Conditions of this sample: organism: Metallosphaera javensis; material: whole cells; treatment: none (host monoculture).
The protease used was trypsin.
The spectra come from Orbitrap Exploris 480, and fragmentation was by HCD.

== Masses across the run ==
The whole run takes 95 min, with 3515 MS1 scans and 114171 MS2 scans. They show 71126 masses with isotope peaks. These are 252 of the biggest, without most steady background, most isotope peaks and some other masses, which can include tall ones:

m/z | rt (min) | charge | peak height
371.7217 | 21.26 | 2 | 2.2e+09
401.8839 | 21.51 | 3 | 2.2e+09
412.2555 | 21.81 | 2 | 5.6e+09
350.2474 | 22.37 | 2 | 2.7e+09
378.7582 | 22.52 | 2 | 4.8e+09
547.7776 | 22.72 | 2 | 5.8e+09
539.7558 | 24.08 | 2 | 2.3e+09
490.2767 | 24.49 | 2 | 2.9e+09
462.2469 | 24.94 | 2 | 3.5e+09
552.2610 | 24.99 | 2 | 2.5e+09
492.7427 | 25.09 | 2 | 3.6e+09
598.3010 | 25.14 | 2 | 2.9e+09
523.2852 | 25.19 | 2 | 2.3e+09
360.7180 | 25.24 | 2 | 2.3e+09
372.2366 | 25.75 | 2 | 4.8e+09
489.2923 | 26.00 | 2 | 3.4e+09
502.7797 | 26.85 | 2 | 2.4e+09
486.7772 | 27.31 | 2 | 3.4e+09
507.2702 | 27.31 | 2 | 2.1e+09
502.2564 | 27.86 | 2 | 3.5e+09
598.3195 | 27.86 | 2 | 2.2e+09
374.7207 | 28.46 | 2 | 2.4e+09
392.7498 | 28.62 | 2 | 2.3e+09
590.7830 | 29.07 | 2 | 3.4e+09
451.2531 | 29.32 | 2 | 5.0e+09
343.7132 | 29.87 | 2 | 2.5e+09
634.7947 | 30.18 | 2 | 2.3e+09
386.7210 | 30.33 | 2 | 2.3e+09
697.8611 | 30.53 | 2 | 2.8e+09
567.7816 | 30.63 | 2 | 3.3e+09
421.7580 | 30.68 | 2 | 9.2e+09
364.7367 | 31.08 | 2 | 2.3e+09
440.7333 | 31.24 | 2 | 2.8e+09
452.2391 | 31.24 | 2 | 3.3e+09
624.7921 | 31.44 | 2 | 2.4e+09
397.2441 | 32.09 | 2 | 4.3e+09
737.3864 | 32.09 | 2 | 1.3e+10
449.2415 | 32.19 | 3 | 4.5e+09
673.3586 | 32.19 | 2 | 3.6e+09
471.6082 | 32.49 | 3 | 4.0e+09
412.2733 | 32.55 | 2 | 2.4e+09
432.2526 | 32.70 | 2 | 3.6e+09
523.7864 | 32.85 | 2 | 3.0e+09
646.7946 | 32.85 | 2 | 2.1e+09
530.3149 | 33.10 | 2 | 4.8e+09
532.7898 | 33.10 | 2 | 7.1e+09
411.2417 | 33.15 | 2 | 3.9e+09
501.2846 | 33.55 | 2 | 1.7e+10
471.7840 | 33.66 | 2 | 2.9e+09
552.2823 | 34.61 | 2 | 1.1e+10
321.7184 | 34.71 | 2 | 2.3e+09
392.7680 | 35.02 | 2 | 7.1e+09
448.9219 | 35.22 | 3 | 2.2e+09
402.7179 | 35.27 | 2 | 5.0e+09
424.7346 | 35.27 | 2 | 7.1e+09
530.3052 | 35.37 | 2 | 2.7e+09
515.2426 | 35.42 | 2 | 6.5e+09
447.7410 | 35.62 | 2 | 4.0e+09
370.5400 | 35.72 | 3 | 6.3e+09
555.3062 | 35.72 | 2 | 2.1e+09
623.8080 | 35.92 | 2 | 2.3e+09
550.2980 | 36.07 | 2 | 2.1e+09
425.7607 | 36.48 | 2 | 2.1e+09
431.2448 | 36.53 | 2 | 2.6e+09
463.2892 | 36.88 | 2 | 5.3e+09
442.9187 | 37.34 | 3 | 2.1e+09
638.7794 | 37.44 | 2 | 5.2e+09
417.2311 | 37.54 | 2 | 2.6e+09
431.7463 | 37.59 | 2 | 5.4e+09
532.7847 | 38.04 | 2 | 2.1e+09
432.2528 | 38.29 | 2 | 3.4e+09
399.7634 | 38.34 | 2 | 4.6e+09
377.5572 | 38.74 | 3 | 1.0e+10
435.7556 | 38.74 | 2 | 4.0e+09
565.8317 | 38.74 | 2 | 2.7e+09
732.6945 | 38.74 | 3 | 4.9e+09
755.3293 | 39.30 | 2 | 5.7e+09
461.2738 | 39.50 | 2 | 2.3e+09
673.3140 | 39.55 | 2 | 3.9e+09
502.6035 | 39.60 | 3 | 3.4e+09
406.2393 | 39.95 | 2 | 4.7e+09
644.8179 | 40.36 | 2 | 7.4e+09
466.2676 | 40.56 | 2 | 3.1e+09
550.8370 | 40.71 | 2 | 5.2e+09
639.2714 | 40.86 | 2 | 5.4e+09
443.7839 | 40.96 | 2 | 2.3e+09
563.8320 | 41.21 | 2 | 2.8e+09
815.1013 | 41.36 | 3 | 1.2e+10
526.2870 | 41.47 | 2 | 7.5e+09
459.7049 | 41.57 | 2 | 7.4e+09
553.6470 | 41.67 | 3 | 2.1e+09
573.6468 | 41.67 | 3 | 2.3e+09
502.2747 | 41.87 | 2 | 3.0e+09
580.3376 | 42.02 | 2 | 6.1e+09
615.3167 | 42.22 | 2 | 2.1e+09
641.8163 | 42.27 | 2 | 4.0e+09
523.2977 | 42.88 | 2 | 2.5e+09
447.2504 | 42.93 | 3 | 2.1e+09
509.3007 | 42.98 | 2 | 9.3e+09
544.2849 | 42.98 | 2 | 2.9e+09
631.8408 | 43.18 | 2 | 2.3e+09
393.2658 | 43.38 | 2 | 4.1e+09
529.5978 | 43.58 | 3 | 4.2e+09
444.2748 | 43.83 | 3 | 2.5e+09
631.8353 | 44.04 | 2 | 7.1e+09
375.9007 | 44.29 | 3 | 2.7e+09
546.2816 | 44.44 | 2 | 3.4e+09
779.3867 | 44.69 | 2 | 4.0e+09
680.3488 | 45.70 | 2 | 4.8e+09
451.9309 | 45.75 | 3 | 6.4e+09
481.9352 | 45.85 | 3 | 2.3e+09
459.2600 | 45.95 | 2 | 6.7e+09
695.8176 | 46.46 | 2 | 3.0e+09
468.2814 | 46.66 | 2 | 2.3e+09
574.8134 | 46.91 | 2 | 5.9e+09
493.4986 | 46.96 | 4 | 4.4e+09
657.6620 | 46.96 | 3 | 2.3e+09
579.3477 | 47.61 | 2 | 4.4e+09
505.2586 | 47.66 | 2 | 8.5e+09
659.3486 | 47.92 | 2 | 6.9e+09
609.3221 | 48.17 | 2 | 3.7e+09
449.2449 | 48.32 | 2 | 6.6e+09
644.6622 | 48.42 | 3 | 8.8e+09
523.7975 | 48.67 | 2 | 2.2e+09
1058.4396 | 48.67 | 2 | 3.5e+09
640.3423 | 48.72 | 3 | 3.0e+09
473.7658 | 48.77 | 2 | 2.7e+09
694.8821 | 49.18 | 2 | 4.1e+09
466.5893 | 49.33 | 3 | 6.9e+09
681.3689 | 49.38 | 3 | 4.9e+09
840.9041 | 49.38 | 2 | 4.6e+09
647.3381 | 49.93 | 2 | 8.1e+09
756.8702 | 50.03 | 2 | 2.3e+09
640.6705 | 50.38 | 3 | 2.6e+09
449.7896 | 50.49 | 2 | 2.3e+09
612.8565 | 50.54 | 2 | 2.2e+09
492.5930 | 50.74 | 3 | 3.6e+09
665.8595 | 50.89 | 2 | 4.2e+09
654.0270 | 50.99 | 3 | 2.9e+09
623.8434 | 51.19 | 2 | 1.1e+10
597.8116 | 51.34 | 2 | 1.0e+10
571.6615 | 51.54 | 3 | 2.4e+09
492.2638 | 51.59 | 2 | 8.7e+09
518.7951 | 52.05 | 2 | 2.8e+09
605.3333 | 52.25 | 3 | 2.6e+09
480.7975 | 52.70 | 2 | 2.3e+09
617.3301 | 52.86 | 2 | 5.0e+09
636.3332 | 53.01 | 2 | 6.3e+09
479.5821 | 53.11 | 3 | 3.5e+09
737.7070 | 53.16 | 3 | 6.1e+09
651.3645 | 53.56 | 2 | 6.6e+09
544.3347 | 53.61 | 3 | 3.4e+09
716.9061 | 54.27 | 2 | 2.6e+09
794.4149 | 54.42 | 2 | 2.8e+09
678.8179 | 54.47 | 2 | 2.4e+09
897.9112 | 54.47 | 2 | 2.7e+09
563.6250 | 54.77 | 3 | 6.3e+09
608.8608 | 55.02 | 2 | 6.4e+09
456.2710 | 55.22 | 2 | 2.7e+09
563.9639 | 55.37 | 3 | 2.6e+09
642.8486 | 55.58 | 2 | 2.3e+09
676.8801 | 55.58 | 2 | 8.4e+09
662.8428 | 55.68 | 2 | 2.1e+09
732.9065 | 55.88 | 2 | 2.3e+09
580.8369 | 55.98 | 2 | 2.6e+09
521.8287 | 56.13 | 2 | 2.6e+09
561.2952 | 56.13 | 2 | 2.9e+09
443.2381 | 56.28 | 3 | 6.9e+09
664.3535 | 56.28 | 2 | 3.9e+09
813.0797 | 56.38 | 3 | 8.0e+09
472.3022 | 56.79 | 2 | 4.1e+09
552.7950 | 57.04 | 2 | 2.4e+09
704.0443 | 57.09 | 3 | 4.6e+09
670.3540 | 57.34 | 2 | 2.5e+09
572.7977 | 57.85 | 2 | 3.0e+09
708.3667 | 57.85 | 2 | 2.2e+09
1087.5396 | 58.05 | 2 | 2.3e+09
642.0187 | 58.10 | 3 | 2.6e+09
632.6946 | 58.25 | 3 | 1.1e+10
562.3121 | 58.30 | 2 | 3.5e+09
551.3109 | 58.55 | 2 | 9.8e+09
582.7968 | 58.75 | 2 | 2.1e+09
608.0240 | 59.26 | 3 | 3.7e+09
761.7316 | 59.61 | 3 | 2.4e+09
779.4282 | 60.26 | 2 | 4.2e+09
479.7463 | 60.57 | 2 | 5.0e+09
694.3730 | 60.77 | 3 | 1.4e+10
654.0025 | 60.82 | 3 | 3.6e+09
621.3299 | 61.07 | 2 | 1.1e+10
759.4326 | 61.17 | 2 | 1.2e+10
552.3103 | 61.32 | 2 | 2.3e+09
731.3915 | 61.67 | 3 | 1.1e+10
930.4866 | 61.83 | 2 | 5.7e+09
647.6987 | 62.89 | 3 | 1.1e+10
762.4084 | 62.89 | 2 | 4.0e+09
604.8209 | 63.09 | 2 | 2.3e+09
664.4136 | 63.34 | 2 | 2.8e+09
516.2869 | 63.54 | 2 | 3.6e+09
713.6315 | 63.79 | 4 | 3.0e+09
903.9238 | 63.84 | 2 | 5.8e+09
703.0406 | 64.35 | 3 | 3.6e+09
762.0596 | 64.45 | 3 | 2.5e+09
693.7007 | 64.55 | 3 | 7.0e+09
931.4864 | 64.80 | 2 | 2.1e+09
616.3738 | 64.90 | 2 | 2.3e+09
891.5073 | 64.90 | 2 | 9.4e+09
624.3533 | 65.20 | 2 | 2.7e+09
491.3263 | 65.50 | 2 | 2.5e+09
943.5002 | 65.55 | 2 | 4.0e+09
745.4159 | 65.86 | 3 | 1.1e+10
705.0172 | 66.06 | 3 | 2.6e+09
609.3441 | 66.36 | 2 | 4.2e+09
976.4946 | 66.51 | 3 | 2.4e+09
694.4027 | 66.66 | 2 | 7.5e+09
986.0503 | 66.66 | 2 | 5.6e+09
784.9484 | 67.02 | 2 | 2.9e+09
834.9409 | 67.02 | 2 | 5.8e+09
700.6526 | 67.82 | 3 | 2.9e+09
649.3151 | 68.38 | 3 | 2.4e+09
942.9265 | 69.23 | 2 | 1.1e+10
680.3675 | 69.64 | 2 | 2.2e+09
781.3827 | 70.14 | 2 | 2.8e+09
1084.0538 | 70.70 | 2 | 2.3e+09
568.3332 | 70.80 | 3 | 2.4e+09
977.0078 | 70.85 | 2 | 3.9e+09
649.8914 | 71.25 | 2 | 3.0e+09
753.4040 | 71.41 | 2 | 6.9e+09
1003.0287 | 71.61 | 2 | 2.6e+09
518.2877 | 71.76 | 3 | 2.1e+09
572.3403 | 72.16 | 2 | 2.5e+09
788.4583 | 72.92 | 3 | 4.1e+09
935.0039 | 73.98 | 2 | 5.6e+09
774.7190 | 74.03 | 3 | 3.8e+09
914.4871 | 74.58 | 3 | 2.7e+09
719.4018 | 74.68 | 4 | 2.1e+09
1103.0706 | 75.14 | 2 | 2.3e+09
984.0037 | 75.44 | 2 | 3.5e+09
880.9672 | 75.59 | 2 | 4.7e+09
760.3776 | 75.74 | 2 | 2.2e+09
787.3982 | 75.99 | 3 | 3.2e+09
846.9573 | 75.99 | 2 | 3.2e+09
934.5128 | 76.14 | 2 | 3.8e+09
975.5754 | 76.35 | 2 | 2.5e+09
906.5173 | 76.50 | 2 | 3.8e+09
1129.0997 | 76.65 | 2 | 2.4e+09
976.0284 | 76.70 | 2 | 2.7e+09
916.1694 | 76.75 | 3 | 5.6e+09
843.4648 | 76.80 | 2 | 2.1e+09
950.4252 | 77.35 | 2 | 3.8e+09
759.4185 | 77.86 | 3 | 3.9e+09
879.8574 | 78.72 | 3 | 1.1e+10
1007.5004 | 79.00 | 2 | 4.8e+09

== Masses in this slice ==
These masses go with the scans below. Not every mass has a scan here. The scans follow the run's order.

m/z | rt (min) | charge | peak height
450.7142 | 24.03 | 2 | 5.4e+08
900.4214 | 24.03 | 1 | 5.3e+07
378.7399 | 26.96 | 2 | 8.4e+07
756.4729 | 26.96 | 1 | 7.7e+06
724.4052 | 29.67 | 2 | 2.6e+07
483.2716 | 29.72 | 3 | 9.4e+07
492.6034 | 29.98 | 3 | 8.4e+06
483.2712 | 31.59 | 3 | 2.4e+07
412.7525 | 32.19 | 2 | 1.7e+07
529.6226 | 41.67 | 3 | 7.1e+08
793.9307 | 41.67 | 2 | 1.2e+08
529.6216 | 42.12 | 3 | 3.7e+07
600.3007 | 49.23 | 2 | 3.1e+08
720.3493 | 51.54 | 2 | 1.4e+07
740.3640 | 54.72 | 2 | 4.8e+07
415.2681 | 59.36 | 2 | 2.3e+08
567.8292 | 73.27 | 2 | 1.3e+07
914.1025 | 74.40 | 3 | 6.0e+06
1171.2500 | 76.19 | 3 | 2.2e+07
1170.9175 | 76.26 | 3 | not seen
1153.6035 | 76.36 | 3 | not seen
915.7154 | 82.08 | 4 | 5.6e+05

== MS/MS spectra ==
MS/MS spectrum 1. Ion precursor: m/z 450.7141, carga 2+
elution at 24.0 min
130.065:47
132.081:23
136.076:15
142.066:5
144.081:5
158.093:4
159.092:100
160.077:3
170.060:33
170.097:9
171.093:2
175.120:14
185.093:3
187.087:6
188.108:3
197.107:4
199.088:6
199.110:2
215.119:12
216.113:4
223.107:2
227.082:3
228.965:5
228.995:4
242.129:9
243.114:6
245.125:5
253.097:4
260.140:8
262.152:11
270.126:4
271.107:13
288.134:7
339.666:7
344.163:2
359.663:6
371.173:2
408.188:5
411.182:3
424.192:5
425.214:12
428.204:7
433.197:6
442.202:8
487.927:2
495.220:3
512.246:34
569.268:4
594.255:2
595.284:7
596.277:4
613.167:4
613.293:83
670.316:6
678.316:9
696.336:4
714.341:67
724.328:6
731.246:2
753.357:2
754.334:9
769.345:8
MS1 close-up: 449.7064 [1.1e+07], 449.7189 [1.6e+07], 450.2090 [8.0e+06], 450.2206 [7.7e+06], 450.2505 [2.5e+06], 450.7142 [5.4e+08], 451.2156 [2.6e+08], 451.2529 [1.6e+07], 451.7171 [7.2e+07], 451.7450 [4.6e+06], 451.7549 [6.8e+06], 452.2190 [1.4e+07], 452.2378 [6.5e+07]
Sequence: WTTSYSR (near certain)
Interpreted peaks: immonium Y 136.076, y1-NH3 158.093, immonium W 159.092, y1 175.120, y2-NH3 245.125, a2 260.140, y2 262.152, b2-H2O 270.126, b2 288.134, b3-H2O 371.173, y3-NH3 408.188, y3 425.214, prec-NH3++ 442.202, y4-NH3 495.220, y4 512.246, y5-H2O 595.284, y5 613.293, y6-H2O 696.336, y6 714.341

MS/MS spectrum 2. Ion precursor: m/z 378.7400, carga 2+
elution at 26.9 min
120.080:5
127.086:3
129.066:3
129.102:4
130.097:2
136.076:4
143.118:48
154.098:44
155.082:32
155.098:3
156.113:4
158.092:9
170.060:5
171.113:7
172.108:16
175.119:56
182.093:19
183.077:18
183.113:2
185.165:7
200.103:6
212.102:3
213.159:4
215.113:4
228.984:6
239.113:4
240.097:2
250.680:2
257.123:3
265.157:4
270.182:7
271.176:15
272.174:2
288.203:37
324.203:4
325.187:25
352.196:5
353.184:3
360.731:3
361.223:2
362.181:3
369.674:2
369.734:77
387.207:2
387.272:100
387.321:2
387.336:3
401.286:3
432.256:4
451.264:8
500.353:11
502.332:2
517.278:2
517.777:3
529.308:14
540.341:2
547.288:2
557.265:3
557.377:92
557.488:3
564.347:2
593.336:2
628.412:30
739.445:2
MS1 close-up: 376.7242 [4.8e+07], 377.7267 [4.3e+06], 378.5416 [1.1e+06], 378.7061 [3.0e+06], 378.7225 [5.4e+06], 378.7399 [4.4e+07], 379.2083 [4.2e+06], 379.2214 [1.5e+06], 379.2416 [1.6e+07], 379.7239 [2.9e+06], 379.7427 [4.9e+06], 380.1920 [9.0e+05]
Sequence: QAGIVLR (very likely)
Interpreted peaks: internal AG 129.066, internal GI-CO 143.118, y1-NH3 158.092, internal GI 171.113, a2 172.108, y1 175.119, b2-H2O 182.093, b2-NH3 183.077, internal IV-CO 185.165, b2 200.103, internal IV 213.159, b3-H2O 239.113, b3-NH3 240.097, y4++ 250.680, b3 257.123, internal GIV 270.182, y2-NH3 271.176, y2 288.203, b4-H2O 352.196, b4-NH3 353.184, prec-H2O++ 369.734, y3 387.272, b5-H2O 451.264, y4 500.353, y5 557.377, b6-H2O 564.347, y6 628.412

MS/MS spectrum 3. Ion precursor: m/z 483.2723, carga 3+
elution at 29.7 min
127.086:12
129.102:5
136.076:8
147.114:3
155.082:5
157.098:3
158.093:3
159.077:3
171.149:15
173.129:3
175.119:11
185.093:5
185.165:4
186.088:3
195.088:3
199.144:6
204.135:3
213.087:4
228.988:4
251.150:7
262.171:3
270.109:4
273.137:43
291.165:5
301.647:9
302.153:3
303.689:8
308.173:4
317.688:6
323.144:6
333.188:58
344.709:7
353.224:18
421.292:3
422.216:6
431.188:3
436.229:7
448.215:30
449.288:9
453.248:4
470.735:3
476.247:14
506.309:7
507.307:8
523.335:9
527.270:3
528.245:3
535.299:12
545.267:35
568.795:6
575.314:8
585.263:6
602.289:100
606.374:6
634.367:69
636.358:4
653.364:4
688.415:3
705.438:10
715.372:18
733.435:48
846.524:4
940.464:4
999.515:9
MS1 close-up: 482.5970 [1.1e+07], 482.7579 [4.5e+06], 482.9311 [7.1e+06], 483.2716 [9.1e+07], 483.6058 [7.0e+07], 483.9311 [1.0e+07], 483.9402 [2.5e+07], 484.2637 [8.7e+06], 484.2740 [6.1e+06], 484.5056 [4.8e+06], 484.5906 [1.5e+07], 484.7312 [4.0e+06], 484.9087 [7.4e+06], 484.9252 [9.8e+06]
Sequence: VIVHGQVLGPDGTR (near certain)
Interpreted peaks: internal GP-CO 127.086, internal GP 155.082, y1-NH3 158.093, internal GT 159.077, y1 175.119, internal PD-CO 185.093, a2 185.165, internal GQ 186.088, internal HG 195.088, internal PD 213.087, internal GPD 270.109, y5++ 273.137, y6++ 301.647, b6++ 317.688, internal HGQ 323.144, y3 333.188, a4 421.292, internal VHGQ 422.216, y4-NH3 431.188, y4 448.215, b4 449.288, b5 506.309, y5-NH3 528.245, y5 545.267, y11++ 568.795, y6-NH3 585.263, y6 602.289, a6 606.374, b6 634.367, a7 705.438, y7 715.372, b7 733.435, b8 846.524, y10 999.515

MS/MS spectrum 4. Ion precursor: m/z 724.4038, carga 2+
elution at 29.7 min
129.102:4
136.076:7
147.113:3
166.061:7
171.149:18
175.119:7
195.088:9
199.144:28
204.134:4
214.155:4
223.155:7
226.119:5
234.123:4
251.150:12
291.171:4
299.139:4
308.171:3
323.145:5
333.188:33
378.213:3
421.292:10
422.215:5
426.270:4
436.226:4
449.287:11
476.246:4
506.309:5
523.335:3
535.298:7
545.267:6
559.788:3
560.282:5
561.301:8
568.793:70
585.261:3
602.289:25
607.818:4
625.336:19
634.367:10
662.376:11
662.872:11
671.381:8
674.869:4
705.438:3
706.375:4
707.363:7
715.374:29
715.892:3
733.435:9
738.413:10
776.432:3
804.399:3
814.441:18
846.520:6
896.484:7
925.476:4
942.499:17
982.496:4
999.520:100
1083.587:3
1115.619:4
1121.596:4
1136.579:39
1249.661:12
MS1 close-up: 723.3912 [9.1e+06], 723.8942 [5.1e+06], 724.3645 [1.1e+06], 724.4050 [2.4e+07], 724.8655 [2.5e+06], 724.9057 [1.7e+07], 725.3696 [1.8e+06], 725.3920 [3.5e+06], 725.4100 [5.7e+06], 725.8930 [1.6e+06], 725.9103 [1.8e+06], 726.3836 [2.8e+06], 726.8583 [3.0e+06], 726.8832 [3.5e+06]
Sequence: VVIHGQVLGPDGTR (toss-up); alternatively VIVHGQVLGPDGTR (long shot)
Interpreted peaks (best match): a2 171.149, y1 175.119, internal HG 195.088, b2 199.144, internal IH-CO 223.155, internal IH 251.150, internal IHG 308.171, internal HGQ 323.145, y3 333.188, a4 421.292, internal HGQV 422.215, b4 449.287, b5 506.309, y5 545.267, y11-H2O++ 559.788, y11-NH3++ 560.282, y11++ 568.793, y6-NH3 585.261, y6 602.289, y12++ 625.336, b6 634.367, y13++ 674.869, a7 705.438, y7 715.374, prec-NH3++ 715.892, b7 733.435, y8 814.441, b8 846.520, y9-NH3 925.476, y9 942.499, y10-NH3 982.496, y10 999.520, b11 1115.619, y11 1136.579, y12 1249.661

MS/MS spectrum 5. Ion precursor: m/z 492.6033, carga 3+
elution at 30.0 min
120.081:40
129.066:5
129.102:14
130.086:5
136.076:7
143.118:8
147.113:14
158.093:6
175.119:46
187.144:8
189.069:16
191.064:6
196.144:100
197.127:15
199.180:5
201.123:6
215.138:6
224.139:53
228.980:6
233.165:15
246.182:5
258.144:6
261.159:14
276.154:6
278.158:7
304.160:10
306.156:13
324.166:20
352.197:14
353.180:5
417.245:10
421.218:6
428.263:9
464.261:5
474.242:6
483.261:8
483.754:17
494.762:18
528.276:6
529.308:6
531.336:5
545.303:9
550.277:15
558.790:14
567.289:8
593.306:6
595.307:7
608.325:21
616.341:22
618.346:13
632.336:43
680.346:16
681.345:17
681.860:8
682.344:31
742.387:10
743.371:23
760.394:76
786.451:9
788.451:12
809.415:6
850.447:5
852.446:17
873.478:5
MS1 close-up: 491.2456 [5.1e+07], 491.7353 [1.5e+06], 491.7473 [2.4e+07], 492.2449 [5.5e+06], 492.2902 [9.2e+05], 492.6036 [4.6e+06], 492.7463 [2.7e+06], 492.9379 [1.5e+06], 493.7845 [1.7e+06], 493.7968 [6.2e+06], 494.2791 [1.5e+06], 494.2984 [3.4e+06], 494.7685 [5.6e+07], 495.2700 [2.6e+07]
Sequence: IFVQGTSPDSIRR (near certain)
Interpreted peaks: immonium F 120.081, y1-NH3 158.093, y1 175.119, a2 233.165, b2 261.159, y9++ 494.762, b5-NH3 528.276, y4 531.336, b5 545.303, y10-NH3++ 550.277, y10++ 558.790, y11++ 608.325, y12++ 681.860

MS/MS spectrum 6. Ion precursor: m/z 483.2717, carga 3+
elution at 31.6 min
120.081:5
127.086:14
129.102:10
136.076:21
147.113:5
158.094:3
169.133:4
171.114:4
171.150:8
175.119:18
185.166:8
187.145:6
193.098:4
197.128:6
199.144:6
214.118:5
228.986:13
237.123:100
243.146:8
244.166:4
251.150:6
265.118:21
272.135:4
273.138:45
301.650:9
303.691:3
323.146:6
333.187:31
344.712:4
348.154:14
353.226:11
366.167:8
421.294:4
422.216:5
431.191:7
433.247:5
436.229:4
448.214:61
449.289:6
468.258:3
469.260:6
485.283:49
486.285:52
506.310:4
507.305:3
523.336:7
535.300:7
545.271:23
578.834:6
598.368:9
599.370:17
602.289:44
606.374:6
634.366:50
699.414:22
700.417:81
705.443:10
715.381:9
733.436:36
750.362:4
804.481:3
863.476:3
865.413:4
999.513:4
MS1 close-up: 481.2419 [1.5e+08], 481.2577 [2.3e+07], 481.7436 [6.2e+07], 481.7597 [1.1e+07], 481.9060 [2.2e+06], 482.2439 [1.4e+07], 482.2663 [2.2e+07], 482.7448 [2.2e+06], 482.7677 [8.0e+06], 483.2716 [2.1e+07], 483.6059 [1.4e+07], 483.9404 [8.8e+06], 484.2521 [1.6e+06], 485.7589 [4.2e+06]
Same precursor as scan 3, but 2 min later. Recurring here: that scan's y3, y4, y5, y5++, y6, y6++, y7 and y10.
Sequence: VIVHGQVLGPDGTR (near certain)
Interpreted peaks: y1-NH3 158.094, y1 175.119, a2 185.166, y5++ 273.138, y6++ 301.650, internal HGQ 323.146, y3 333.187, a4 421.294, internal VHGQ 422.216, y4-NH3 431.191, y4 448.214, b4 449.289, b5 506.310, y5 545.271, y6 602.289, a6 606.374, b6 634.366, a7 705.443, y7 715.381, b7 733.436, y10 999.513

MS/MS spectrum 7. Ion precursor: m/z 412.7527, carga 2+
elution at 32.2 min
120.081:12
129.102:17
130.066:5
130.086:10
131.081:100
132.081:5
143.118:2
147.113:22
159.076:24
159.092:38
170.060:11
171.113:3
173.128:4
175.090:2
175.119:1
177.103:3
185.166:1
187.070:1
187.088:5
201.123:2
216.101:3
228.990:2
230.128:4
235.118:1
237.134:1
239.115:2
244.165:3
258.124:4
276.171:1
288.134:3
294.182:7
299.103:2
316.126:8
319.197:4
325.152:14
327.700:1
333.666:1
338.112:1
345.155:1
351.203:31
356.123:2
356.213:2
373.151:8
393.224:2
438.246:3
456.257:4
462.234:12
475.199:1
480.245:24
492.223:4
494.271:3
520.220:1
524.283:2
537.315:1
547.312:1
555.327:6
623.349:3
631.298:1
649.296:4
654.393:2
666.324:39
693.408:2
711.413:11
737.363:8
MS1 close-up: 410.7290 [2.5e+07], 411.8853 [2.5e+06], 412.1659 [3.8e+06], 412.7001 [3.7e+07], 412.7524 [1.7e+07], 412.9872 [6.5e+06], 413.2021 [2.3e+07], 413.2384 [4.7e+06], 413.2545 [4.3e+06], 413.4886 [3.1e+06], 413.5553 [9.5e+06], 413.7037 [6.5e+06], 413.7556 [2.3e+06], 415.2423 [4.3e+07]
Sequence: LGVVHTAK (very likely)
Interpreted peaks: y1-H2O 129.102, y1-NH3 130.086, a2 143.118, y1 147.113, b2 171.113, y2-NH3 201.123, y3 319.197, y6++ 327.700, y7++ 356.213, y4-H2O 438.246, y4 456.257, y5-H2O 537.315, y5 555.327, y6 654.393, y7-H2O 693.408, y7 711.413

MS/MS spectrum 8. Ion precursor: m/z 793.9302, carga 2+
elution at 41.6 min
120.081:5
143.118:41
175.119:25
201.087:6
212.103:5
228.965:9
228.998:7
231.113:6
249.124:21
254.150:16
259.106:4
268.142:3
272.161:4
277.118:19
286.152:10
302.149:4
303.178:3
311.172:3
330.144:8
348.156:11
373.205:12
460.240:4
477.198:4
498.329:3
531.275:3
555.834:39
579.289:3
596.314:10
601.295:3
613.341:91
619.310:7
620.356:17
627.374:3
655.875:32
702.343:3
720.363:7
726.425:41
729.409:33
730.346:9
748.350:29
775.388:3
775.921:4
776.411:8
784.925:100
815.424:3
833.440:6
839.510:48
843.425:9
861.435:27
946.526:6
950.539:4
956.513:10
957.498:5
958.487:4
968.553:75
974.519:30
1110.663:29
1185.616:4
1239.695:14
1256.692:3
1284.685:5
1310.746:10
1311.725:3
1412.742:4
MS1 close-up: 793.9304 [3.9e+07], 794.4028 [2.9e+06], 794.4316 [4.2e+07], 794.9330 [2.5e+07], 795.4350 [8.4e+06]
Sequence: EFAEK(+14.02)ELLPNVQR (very likely)
Interpreted peaks: immonium F 120.081, y1 175.119, internal AE 201.087, internal PN 212.103, a2 249.124, internal EK(+14.02)-H2O 254.150, b2-H2O 259.106, internal EK(+14.02) 272.161, b2 277.118, y2-NH3 286.152, y2 303.178, internal PNV 311.172, b3-H2O 330.144, b3 348.156, b4 477.198, internal K(+14.02)ELL 498.329, y9++ 555.834, y5-NH3 596.314, b5-H2O 601.295, y5 613.341, b5 619.310, y10++ 620.356, y11++ 655.875, y6 726.425, y12++ 729.409, b6-H2O 730.346, b6 748.350, prec-H2O++ 784.925, a7 833.440, y7 839.510, b7-H2O 843.425, b7 861.435, a8 946.526, y8-H2O 950.539, b8-H2O 956.513, b8-NH3 957.498, y8 968.553, b8 974.519, y9 1110.663, b10 1185.616, y10 1239.695, a11 1256.692, b11 1284.685, y11 1310.746, b12 1412.742

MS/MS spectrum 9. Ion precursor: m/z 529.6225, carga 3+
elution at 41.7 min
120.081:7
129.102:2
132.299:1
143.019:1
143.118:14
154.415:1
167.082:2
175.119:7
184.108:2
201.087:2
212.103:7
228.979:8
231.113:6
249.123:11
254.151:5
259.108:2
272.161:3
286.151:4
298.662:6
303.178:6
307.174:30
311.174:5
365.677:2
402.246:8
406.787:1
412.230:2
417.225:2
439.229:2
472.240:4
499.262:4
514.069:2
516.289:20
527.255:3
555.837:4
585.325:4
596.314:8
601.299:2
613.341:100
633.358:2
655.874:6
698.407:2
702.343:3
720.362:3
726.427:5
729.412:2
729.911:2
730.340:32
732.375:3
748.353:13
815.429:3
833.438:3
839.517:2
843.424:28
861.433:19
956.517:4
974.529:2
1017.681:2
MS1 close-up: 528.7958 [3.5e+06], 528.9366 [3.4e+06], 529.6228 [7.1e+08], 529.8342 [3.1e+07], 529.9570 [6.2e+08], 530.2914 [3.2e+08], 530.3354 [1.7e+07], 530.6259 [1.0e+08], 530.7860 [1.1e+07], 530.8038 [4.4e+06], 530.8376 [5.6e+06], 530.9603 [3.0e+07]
The same neutral mass as scan 8, in a different charge state and at about the same time. Shared peaks include scan 8's y1, y2, y5, y6, y7, y9++, y11++ and y12++.
Sequence: EFAEK(+14.02)ELLPNVQR (very likely)
Interpreted peaks: immonium F 120.081, y1 175.119, internal PN-CO 184.108, internal AE 201.087, internal PN 212.103, a2 249.123, internal EK(+14.02)-H2O 254.151, b2-H2O 259.108, internal EK(+14.02) 272.161, y2-NH3 286.151, y5-NH3++ 298.662, y2 303.178, y5++ 307.174, internal PNV 311.174, b6-H2O++ 365.677, y3 402.246, internal PNVQ 439.229, internal AEK(+14.02)E 472.240, y4-NH3 499.262, y4 516.289, y9++ 555.837, y5-NH3 596.314, b5-H2O 601.299, y5 613.341, y11++ 655.874, a6 720.362, y6 726.427, y12++ 729.412, y12++ 13C 729.911, b6-H2O 730.340, b6 748.353, a7 833.438, y7 839.517, b7-H2O 843.424, b7 861.433, b8-H2O 956.517, b8 974.529

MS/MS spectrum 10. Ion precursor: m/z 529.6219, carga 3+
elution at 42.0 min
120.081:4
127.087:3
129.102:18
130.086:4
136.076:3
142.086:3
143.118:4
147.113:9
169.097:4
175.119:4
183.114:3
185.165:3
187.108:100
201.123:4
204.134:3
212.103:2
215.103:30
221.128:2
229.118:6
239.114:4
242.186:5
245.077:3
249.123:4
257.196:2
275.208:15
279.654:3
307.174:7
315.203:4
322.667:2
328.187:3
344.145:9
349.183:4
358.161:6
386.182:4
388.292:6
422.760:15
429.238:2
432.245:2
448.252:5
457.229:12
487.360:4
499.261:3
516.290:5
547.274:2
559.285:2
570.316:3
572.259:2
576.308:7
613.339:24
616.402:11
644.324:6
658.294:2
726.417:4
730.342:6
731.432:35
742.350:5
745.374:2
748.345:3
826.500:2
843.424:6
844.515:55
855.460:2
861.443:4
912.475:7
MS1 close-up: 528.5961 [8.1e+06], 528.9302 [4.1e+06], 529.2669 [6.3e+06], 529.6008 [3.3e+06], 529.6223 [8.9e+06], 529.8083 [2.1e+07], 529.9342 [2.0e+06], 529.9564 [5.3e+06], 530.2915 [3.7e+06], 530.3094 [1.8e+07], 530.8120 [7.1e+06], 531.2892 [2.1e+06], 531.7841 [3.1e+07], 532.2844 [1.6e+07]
Sequence: EFAEK(+14.02)ELLPNVQR (long shot); alternatively EFAE(+14.02)KELLPNVQR (long shot); alternatively E(+14.02)FAEKELLPNVQR (long shot); alternatively EFAEKE(+14.02)LLPNVQR (long shot)
Interpreted peaks (best match): immonium F 120.081, y1 175.119, a2 249.123, y5++ 307.174, y4-NH3 499.261, y4 516.290, y5 613.339, y6 726.417, b6-H2O 730.342, b6 748.345, b7-H2O 843.424, b7 861.443

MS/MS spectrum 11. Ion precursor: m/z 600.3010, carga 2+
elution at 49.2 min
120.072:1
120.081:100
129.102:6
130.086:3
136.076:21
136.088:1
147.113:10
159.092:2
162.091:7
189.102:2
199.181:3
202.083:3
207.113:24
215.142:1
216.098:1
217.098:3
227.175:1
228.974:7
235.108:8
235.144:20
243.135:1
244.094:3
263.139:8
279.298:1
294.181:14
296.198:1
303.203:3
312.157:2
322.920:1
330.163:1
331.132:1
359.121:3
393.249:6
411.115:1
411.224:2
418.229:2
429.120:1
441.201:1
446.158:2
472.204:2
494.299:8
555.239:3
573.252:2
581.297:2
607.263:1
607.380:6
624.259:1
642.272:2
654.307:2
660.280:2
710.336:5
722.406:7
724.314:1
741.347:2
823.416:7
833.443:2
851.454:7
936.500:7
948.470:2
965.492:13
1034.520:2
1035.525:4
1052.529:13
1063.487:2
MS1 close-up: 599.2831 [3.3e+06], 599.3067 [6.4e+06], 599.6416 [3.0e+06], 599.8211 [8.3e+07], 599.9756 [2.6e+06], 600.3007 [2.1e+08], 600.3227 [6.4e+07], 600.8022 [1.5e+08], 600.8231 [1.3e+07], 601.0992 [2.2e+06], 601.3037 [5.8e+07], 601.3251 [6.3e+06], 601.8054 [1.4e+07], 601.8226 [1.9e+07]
Sequence: FSNEDLTVFK (near certain)
Interpreted peaks: immonium F 120.081, y1-H2O 129.102, y1-NH3 130.086, y1 147.113, internal SN 202.083, a2 207.113, internal NE-CO 216.098, b2-H2O 217.098, b2 235.108, internal NE 244.094, y2 294.181, internal DLT-H2O 312.157, internal DLT 330.163, internal NED 359.121, y3 393.249, internal NEDL 472.204, y4 494.299, y5 607.380, y6 722.406, y7-H2O 833.443, y7 851.454, y8-NH3 948.470, y8 965.492, y9-H2O 1034.520, y9 1052.529

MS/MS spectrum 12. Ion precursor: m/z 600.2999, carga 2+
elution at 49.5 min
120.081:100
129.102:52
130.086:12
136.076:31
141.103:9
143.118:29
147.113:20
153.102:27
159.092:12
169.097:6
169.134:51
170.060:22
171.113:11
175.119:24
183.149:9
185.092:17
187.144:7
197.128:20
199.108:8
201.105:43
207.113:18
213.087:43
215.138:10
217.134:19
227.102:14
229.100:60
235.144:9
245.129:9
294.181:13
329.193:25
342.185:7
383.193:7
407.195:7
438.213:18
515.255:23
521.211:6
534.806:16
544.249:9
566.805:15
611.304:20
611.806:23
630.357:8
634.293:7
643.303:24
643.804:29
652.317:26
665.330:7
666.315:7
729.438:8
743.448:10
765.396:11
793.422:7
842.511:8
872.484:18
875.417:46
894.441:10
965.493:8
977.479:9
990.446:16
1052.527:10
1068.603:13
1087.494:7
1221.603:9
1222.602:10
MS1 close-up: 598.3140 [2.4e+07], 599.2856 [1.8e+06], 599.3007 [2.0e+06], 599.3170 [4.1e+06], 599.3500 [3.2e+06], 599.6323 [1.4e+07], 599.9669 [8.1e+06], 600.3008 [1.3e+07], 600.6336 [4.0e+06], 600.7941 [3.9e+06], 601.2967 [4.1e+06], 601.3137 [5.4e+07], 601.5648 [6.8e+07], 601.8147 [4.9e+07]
The same precursor as scan 11 and at about the same time. Recurring here: scan 11's y1, y2, y8 and y9.
Sequence: FSNEDLTVFK (very likely)
Interpreted peaks: immonium F 120.081, y1-H2O 129.102, y1-NH3 130.086, y1 147.113, a2 207.113, y2 294.181, y8 965.493, y9 1052.527
Apparently also in the isolation window: LPDPEEIMEK, 2+, precursor 600.79. Ions: y3 407.195, y7 875.417, y8 990.446, y9 1087.494

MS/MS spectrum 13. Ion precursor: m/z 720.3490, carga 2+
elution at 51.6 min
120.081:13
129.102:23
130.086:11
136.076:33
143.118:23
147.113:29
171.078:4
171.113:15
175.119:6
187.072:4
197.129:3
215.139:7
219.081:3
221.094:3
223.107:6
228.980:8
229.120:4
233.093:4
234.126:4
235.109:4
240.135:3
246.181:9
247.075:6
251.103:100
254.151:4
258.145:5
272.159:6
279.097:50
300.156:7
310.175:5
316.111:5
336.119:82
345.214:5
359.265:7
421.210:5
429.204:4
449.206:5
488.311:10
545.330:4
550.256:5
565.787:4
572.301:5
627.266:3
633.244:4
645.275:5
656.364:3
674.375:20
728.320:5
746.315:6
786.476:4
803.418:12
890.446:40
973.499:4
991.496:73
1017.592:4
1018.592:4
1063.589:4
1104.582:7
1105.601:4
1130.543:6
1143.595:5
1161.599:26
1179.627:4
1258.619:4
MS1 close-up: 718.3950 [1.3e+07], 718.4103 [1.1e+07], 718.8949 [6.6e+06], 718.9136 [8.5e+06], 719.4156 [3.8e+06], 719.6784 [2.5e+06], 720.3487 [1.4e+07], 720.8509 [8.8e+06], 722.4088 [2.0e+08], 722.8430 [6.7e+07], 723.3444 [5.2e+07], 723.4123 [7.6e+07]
Sequence: DYGLTSEGEELVK (near certain)
Interpreted peaks: y1-H2O 129.102, y1-NH3 130.086, immonium Y 136.076, internal GL-CO 143.118, y1 147.113, internal GL 171.113, internal EG 187.072, internal LT-H2O 197.129, internal LT 215.139, internal YG 221.094, y2 246.181, a2 251.103, internal GLT-H2O 254.151, internal GLT 272.159, b2 279.097, b3 336.119, y3 359.265, a4 421.210, b4 449.206, y4 488.311, b5 550.256, y11-H2O++ 572.301, y6-H2O 656.364, y6 674.375, y7 803.418, y8 890.446, y9 991.496, y10 1104.582, y11-H2O 1143.595, y11 1161.599

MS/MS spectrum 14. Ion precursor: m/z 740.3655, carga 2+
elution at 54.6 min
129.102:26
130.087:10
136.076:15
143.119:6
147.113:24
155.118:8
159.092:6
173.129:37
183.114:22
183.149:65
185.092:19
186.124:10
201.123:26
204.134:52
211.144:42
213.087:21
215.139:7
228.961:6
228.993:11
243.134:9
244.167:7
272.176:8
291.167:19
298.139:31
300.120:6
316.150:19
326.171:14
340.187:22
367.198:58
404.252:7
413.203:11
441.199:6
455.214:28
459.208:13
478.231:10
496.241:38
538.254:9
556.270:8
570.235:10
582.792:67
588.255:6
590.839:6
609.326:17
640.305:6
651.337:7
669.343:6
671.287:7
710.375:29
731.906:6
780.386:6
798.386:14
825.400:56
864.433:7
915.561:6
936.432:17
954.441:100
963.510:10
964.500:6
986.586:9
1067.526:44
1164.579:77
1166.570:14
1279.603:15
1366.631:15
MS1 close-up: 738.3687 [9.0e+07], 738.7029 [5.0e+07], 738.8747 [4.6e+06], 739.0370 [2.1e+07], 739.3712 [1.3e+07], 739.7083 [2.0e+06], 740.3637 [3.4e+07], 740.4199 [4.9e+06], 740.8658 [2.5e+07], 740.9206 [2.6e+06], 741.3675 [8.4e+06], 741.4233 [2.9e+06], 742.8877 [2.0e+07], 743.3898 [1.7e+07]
Sequence: LSDPLEDTIEYGK (near certain)
Interpreted peaks: y1-H2O 129.102, y1-NH3 130.087, immonium Y 136.076, y1 147.113, a2 173.129, b2-H2O 183.114, internal PL-CO 183.149, internal DP-CO 185.092, y2-H2O 186.124, b2 201.123, y2 204.134, internal PL 211.144, internal DP 213.087, internal TI 215.139, internal LE 243.134, b3-H2O 298.139, internal SDP 300.120, b3 316.150, internal DPL 326.171, internal PLE 340.187, y3 367.198, b4 413.203, internal DPLE 455.214, internal LEDT 459.208, y4-H2O 478.231, y4 496.241, y10++ 582.792, y5 609.326, y11++ 640.305, internal PLEDTI 669.343, y6 710.375, y7 825.400, y8-H2O 936.432, y8 954.441, y9 1067.526, y10 1164.579, y11 1279.603, y12 1366.631

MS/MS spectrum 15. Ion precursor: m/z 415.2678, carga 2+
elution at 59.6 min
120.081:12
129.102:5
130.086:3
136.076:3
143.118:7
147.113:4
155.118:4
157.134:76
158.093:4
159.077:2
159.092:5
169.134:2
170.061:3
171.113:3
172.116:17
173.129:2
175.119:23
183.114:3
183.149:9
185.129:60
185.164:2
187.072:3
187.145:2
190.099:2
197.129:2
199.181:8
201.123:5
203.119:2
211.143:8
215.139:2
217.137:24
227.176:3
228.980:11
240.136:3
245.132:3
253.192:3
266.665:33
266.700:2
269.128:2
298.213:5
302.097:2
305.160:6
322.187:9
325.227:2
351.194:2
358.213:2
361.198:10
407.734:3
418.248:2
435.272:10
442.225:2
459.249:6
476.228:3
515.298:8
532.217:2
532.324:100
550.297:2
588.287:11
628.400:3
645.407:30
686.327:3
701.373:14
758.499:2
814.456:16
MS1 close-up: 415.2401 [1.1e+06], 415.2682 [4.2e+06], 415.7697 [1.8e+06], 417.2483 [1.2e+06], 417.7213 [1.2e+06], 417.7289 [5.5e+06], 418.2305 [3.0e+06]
Sequence: ALLPLFR (near certain)
Interpreted peaks: immonium F 120.081, a2 157.134, y1-NH3 158.093, y1 175.119, internal LP-CO 183.149, b2 185.129, internal LL-CO 199.181, internal LP 211.143, internal LL 227.176, y4++ 266.665, b3 298.213, y2-NH3 305.160, y2 322.187, internal PLF 358.213, y3-NH3 418.248, y3 435.272, y4-NH3 515.298, y4 532.324, y5 645.407, y6 758.499
Apparently also in the isolation window: MIAILLEHFR, 3+, precursor 414.91. Ions: b2 245.132, y3 459.249, y4 588.287, y5 701.373, y6 814.456

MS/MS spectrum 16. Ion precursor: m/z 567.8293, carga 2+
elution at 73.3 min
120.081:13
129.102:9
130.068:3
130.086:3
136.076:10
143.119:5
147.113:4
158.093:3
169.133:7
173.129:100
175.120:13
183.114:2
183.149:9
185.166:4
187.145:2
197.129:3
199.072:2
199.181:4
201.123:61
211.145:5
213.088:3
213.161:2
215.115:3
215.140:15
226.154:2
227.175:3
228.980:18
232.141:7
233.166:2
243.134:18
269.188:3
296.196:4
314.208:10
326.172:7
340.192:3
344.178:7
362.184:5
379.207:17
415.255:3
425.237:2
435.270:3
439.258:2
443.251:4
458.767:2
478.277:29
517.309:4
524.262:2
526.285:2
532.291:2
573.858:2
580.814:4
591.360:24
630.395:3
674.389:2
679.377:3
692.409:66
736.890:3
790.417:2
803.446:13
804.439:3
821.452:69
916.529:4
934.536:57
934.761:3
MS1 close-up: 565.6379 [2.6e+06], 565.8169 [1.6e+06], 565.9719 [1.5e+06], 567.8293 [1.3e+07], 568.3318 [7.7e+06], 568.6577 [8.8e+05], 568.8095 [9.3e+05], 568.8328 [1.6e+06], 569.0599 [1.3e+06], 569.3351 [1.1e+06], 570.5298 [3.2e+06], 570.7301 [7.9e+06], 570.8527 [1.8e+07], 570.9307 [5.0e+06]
Sequence: SLLETLVFGR (near certain)
Interpreted peaks: immonium F 120.081, y1-NH3 158.093, a2 173.129, y1 175.120, b2-H2O 183.114, internal LV-CO 185.166, internal TL-CO 187.145, internal TL-H2O 197.129, internal LL-CO 199.181, b2 201.123, internal LV 213.161, y2-NH3 215.115, internal TL 215.140, internal LL 227.175, y2 232.141, internal LE 243.134, b3-H2O 296.196, b3 314.208, y3-NH3 362.184, y3 379.207, a4 415.255, b4-H2O 425.237, b4 443.251, y8-H2O++ 458.767, y4 478.277, b5-H2O 526.285, y5 591.360, y6 692.409, y7-H2O 803.446, y7 821.452, y8-H2O 916.529, y8 934.536

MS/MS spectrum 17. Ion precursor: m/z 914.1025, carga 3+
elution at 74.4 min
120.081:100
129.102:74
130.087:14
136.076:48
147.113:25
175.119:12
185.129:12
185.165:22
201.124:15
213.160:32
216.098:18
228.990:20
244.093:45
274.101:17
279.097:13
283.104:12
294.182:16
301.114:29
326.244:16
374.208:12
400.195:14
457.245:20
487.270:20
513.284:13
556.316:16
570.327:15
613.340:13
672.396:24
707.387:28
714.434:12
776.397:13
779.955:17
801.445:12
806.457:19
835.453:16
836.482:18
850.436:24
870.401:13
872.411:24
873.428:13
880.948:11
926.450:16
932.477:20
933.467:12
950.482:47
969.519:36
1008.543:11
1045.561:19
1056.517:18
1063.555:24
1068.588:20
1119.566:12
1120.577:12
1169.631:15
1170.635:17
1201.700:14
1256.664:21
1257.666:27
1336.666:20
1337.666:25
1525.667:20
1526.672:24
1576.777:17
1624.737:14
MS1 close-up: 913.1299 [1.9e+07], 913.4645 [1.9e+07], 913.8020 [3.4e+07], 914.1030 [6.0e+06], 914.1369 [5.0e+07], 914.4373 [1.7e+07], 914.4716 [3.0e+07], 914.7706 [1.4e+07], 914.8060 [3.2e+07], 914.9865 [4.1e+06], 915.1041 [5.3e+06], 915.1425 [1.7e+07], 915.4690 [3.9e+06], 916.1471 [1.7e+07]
Sequence: NEGVETPYLLVFDEAHEYFPQSR (very likely)
Interpreted peaks: immonium F 120.081, immonium Y 136.076, y1 175.119, a2 216.098, b2 244.093, b3-H2O 283.104, b3 301.114, internal LLV 326.244, internal PYL 374.208, y12 1525.667, y12 13C 1526.672, y13 1624.737
Apparently also in the isolation window: KVETTLYDLTGDFSTVYVHLYFK, 3+, precursor 913.80. Ions: y1 147.113, y2 294.182, y3 457.245, y4 570.327, b6 672.396, y5 707.387, y6 806.457, b7 835.453, b8 950.482, y7 969.519, y8 1068.588, y9 1169.631, y10 1256.664, b12 1336.666

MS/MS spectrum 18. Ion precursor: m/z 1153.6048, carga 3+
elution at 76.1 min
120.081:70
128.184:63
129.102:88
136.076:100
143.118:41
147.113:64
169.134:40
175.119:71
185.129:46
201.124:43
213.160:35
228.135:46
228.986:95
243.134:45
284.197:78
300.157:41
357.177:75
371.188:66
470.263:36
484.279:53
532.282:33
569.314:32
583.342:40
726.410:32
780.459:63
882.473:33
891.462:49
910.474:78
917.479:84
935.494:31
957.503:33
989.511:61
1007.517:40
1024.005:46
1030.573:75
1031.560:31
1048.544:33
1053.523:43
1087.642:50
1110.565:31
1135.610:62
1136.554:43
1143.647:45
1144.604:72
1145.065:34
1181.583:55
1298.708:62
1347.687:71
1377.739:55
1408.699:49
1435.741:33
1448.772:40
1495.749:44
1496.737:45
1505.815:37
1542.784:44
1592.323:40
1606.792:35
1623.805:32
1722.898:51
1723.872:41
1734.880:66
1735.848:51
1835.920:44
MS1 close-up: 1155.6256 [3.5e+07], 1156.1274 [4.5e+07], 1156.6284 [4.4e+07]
Sequence: KFVSQGVNENRDIETTLDIGWEVLSILPER selected as M+1 (toss-up)
Interpreted peaks: immonium F 120.081, y1 175.119, b17-H2O++ 957.503, b9 989.511, b18++ 1024.005, y29+++ 1110.565, y11 1298.708, y23-H2O++ 1347.687

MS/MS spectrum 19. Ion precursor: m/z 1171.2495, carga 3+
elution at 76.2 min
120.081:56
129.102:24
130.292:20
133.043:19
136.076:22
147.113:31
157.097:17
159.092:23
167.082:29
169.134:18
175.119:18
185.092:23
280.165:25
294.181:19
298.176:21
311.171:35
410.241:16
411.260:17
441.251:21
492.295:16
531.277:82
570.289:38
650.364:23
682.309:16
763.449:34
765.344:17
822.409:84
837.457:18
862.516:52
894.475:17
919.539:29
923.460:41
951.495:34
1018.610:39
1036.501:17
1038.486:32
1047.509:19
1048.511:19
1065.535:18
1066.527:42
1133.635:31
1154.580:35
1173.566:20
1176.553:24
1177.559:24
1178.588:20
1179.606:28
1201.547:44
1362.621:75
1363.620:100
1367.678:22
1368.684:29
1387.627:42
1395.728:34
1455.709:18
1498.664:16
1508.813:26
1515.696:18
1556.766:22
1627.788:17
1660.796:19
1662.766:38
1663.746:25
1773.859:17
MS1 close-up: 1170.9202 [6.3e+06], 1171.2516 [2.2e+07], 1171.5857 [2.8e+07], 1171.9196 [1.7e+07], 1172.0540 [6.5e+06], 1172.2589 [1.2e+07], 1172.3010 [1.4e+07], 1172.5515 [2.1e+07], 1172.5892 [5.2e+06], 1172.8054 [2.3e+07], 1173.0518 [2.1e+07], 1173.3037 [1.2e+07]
Sequence: IEGYREDIAEGEPSIILATSGMLN(+0.98)GGPAVEFFK (very likely)
Interpreted peaks: immonium F 120.081, y1-H2O 129.102, immonium Y 136.076, y1 147.113, internal PSI-H2O 280.165, y2 294.181, internal PSI 298.176, internal PSII 411.260, y3 441.251, y4 570.289, b14-NH3++ 765.344, y7 837.457, y8 894.475, y9 951.495, b9 1047.509, y10-H2O 1048.511, y10 1066.527, b10 1176.553, b10 13C 1177.559, y11 1179.606, b12 1362.621, b12 13C 1363.620, y13 1367.678, y13 13C 1368.684

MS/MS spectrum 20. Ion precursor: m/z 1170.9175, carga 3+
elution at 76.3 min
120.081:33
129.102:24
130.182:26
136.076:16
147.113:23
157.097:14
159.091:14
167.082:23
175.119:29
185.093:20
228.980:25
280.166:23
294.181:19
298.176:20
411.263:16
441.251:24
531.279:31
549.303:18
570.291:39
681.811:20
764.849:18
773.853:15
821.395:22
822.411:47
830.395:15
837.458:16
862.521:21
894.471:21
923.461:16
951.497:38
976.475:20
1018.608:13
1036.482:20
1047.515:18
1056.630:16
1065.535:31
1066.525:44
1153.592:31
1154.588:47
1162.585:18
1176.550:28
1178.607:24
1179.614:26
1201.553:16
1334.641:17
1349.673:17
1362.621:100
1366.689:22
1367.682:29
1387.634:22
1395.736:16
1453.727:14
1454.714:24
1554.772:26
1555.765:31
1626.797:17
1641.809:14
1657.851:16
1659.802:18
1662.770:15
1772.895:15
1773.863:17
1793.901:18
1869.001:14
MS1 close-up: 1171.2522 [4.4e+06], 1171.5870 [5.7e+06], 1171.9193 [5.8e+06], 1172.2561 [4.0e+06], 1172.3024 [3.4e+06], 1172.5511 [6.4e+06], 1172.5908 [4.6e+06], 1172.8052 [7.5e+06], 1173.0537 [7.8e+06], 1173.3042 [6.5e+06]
Compared with scan 19, the neutral mass is about 1.00 Da lighter. Shared peaks include that scan's b12, y1, y2, y3, y4, y7, y8 and y9. Moved by the same mass: scan 19's y10 to 1065.535, y11 to 1178.607, y13 to 1366.689.
Sequence: IEGYREDIAEGEPSIILATSGMLNGGPAVEFFK (near certain)
Interpreted peaks: immonium F 120.081, y1-H2O 129.102, immonium Y 136.076, y1 147.113, internal PS-CO 157.097, internal PS-H2O 167.082, internal PS 185.093, internal PSI-H2O 280.166, y2 294.181, internal PSI 298.176, internal PSII 411.263, y3 441.251, y4 570.291, b12++ 681.811, b14-H2O++ 764.849, b14++ 773.853, b15-H2O++ 821.395, b15++ 830.395, y7 837.458, y8 894.471, y9 951.497, b8 976.475, b9 1047.515, y10 1065.535, b10 1176.550, y11 1178.607, y11 13C 1179.614, y13-NH3 1349.673, b12 1362.621, y13 1366.689, y13 13C 1367.682, y14 1453.727, y15 1554.772, y15 13C 1555.765, b15 1659.802, b16 1772.895

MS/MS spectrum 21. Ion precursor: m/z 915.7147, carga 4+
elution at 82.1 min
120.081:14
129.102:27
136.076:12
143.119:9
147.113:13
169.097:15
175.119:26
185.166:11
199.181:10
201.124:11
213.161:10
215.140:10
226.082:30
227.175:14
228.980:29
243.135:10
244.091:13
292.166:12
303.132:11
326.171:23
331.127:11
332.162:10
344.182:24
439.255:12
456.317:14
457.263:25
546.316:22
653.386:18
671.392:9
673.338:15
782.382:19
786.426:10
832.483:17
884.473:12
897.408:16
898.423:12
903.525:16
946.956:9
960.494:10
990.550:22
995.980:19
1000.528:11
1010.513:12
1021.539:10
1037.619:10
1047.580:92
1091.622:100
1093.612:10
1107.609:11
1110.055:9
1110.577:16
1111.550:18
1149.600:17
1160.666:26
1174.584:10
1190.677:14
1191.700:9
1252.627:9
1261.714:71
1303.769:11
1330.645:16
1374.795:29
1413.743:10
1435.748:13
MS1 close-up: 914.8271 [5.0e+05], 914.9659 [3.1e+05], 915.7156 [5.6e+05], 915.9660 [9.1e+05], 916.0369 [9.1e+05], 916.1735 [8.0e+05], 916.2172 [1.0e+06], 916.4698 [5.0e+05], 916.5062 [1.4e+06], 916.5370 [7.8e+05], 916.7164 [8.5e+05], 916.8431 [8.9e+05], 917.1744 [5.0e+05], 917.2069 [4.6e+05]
Sequence: unidentified
Some peaks fit a peptide that may have been co-isolated: ETLLITLGSATSLGVVTR, 2+, precursor 916.03. Ions: y1 175.119, b3 344.182, b4 457.263, y8 832.483, y9 903.525, y11 1047.580, y12 1160.666, y13 1261.714, y14 1374.795

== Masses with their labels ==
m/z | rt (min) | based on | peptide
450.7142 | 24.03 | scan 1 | WTTSYSR
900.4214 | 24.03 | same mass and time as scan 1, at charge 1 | WTTSYSR
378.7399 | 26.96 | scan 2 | QAGIVLR
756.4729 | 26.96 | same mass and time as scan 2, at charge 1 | QAGIVLR
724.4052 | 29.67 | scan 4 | VVIHGQVLGPDGTR (uncertain)
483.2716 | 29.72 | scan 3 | VIVHGQVLGPDGTR
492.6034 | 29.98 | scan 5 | IFVQGTSPDSIRR
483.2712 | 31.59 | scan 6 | VIVHGQVLGPDGTR
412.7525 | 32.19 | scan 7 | LGVVHTAK
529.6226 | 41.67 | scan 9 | EFAEK(+14.02)ELLPNVQR
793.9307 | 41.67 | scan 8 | EFAEK(+14.02)ELLPNVQR
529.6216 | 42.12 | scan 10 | EFAEK(+14.02)ELLPNVQR (only a guess)
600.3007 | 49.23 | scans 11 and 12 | FSNEDLTVFK
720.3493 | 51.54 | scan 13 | DYGLTSEGEELVK
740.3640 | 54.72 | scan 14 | LSDPLEDTIEYGK
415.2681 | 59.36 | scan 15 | ALLPLFR
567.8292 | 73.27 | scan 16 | SLLETLVFGR
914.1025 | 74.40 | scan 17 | NEGVETPYLLVFDEAHEYFPQSR
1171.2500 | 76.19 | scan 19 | IEGYREDIAEGEPSIILATSGMLN(+0.98)GGPAVEFFK
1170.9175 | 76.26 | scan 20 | IEGYREDIAEGEPSIILATSGMLNGGPAVEFFK
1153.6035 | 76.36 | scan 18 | KFVSQGVNENRDIETTLDIGWEVLSILPER selected as M+1 (uncertain)
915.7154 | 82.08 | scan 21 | no label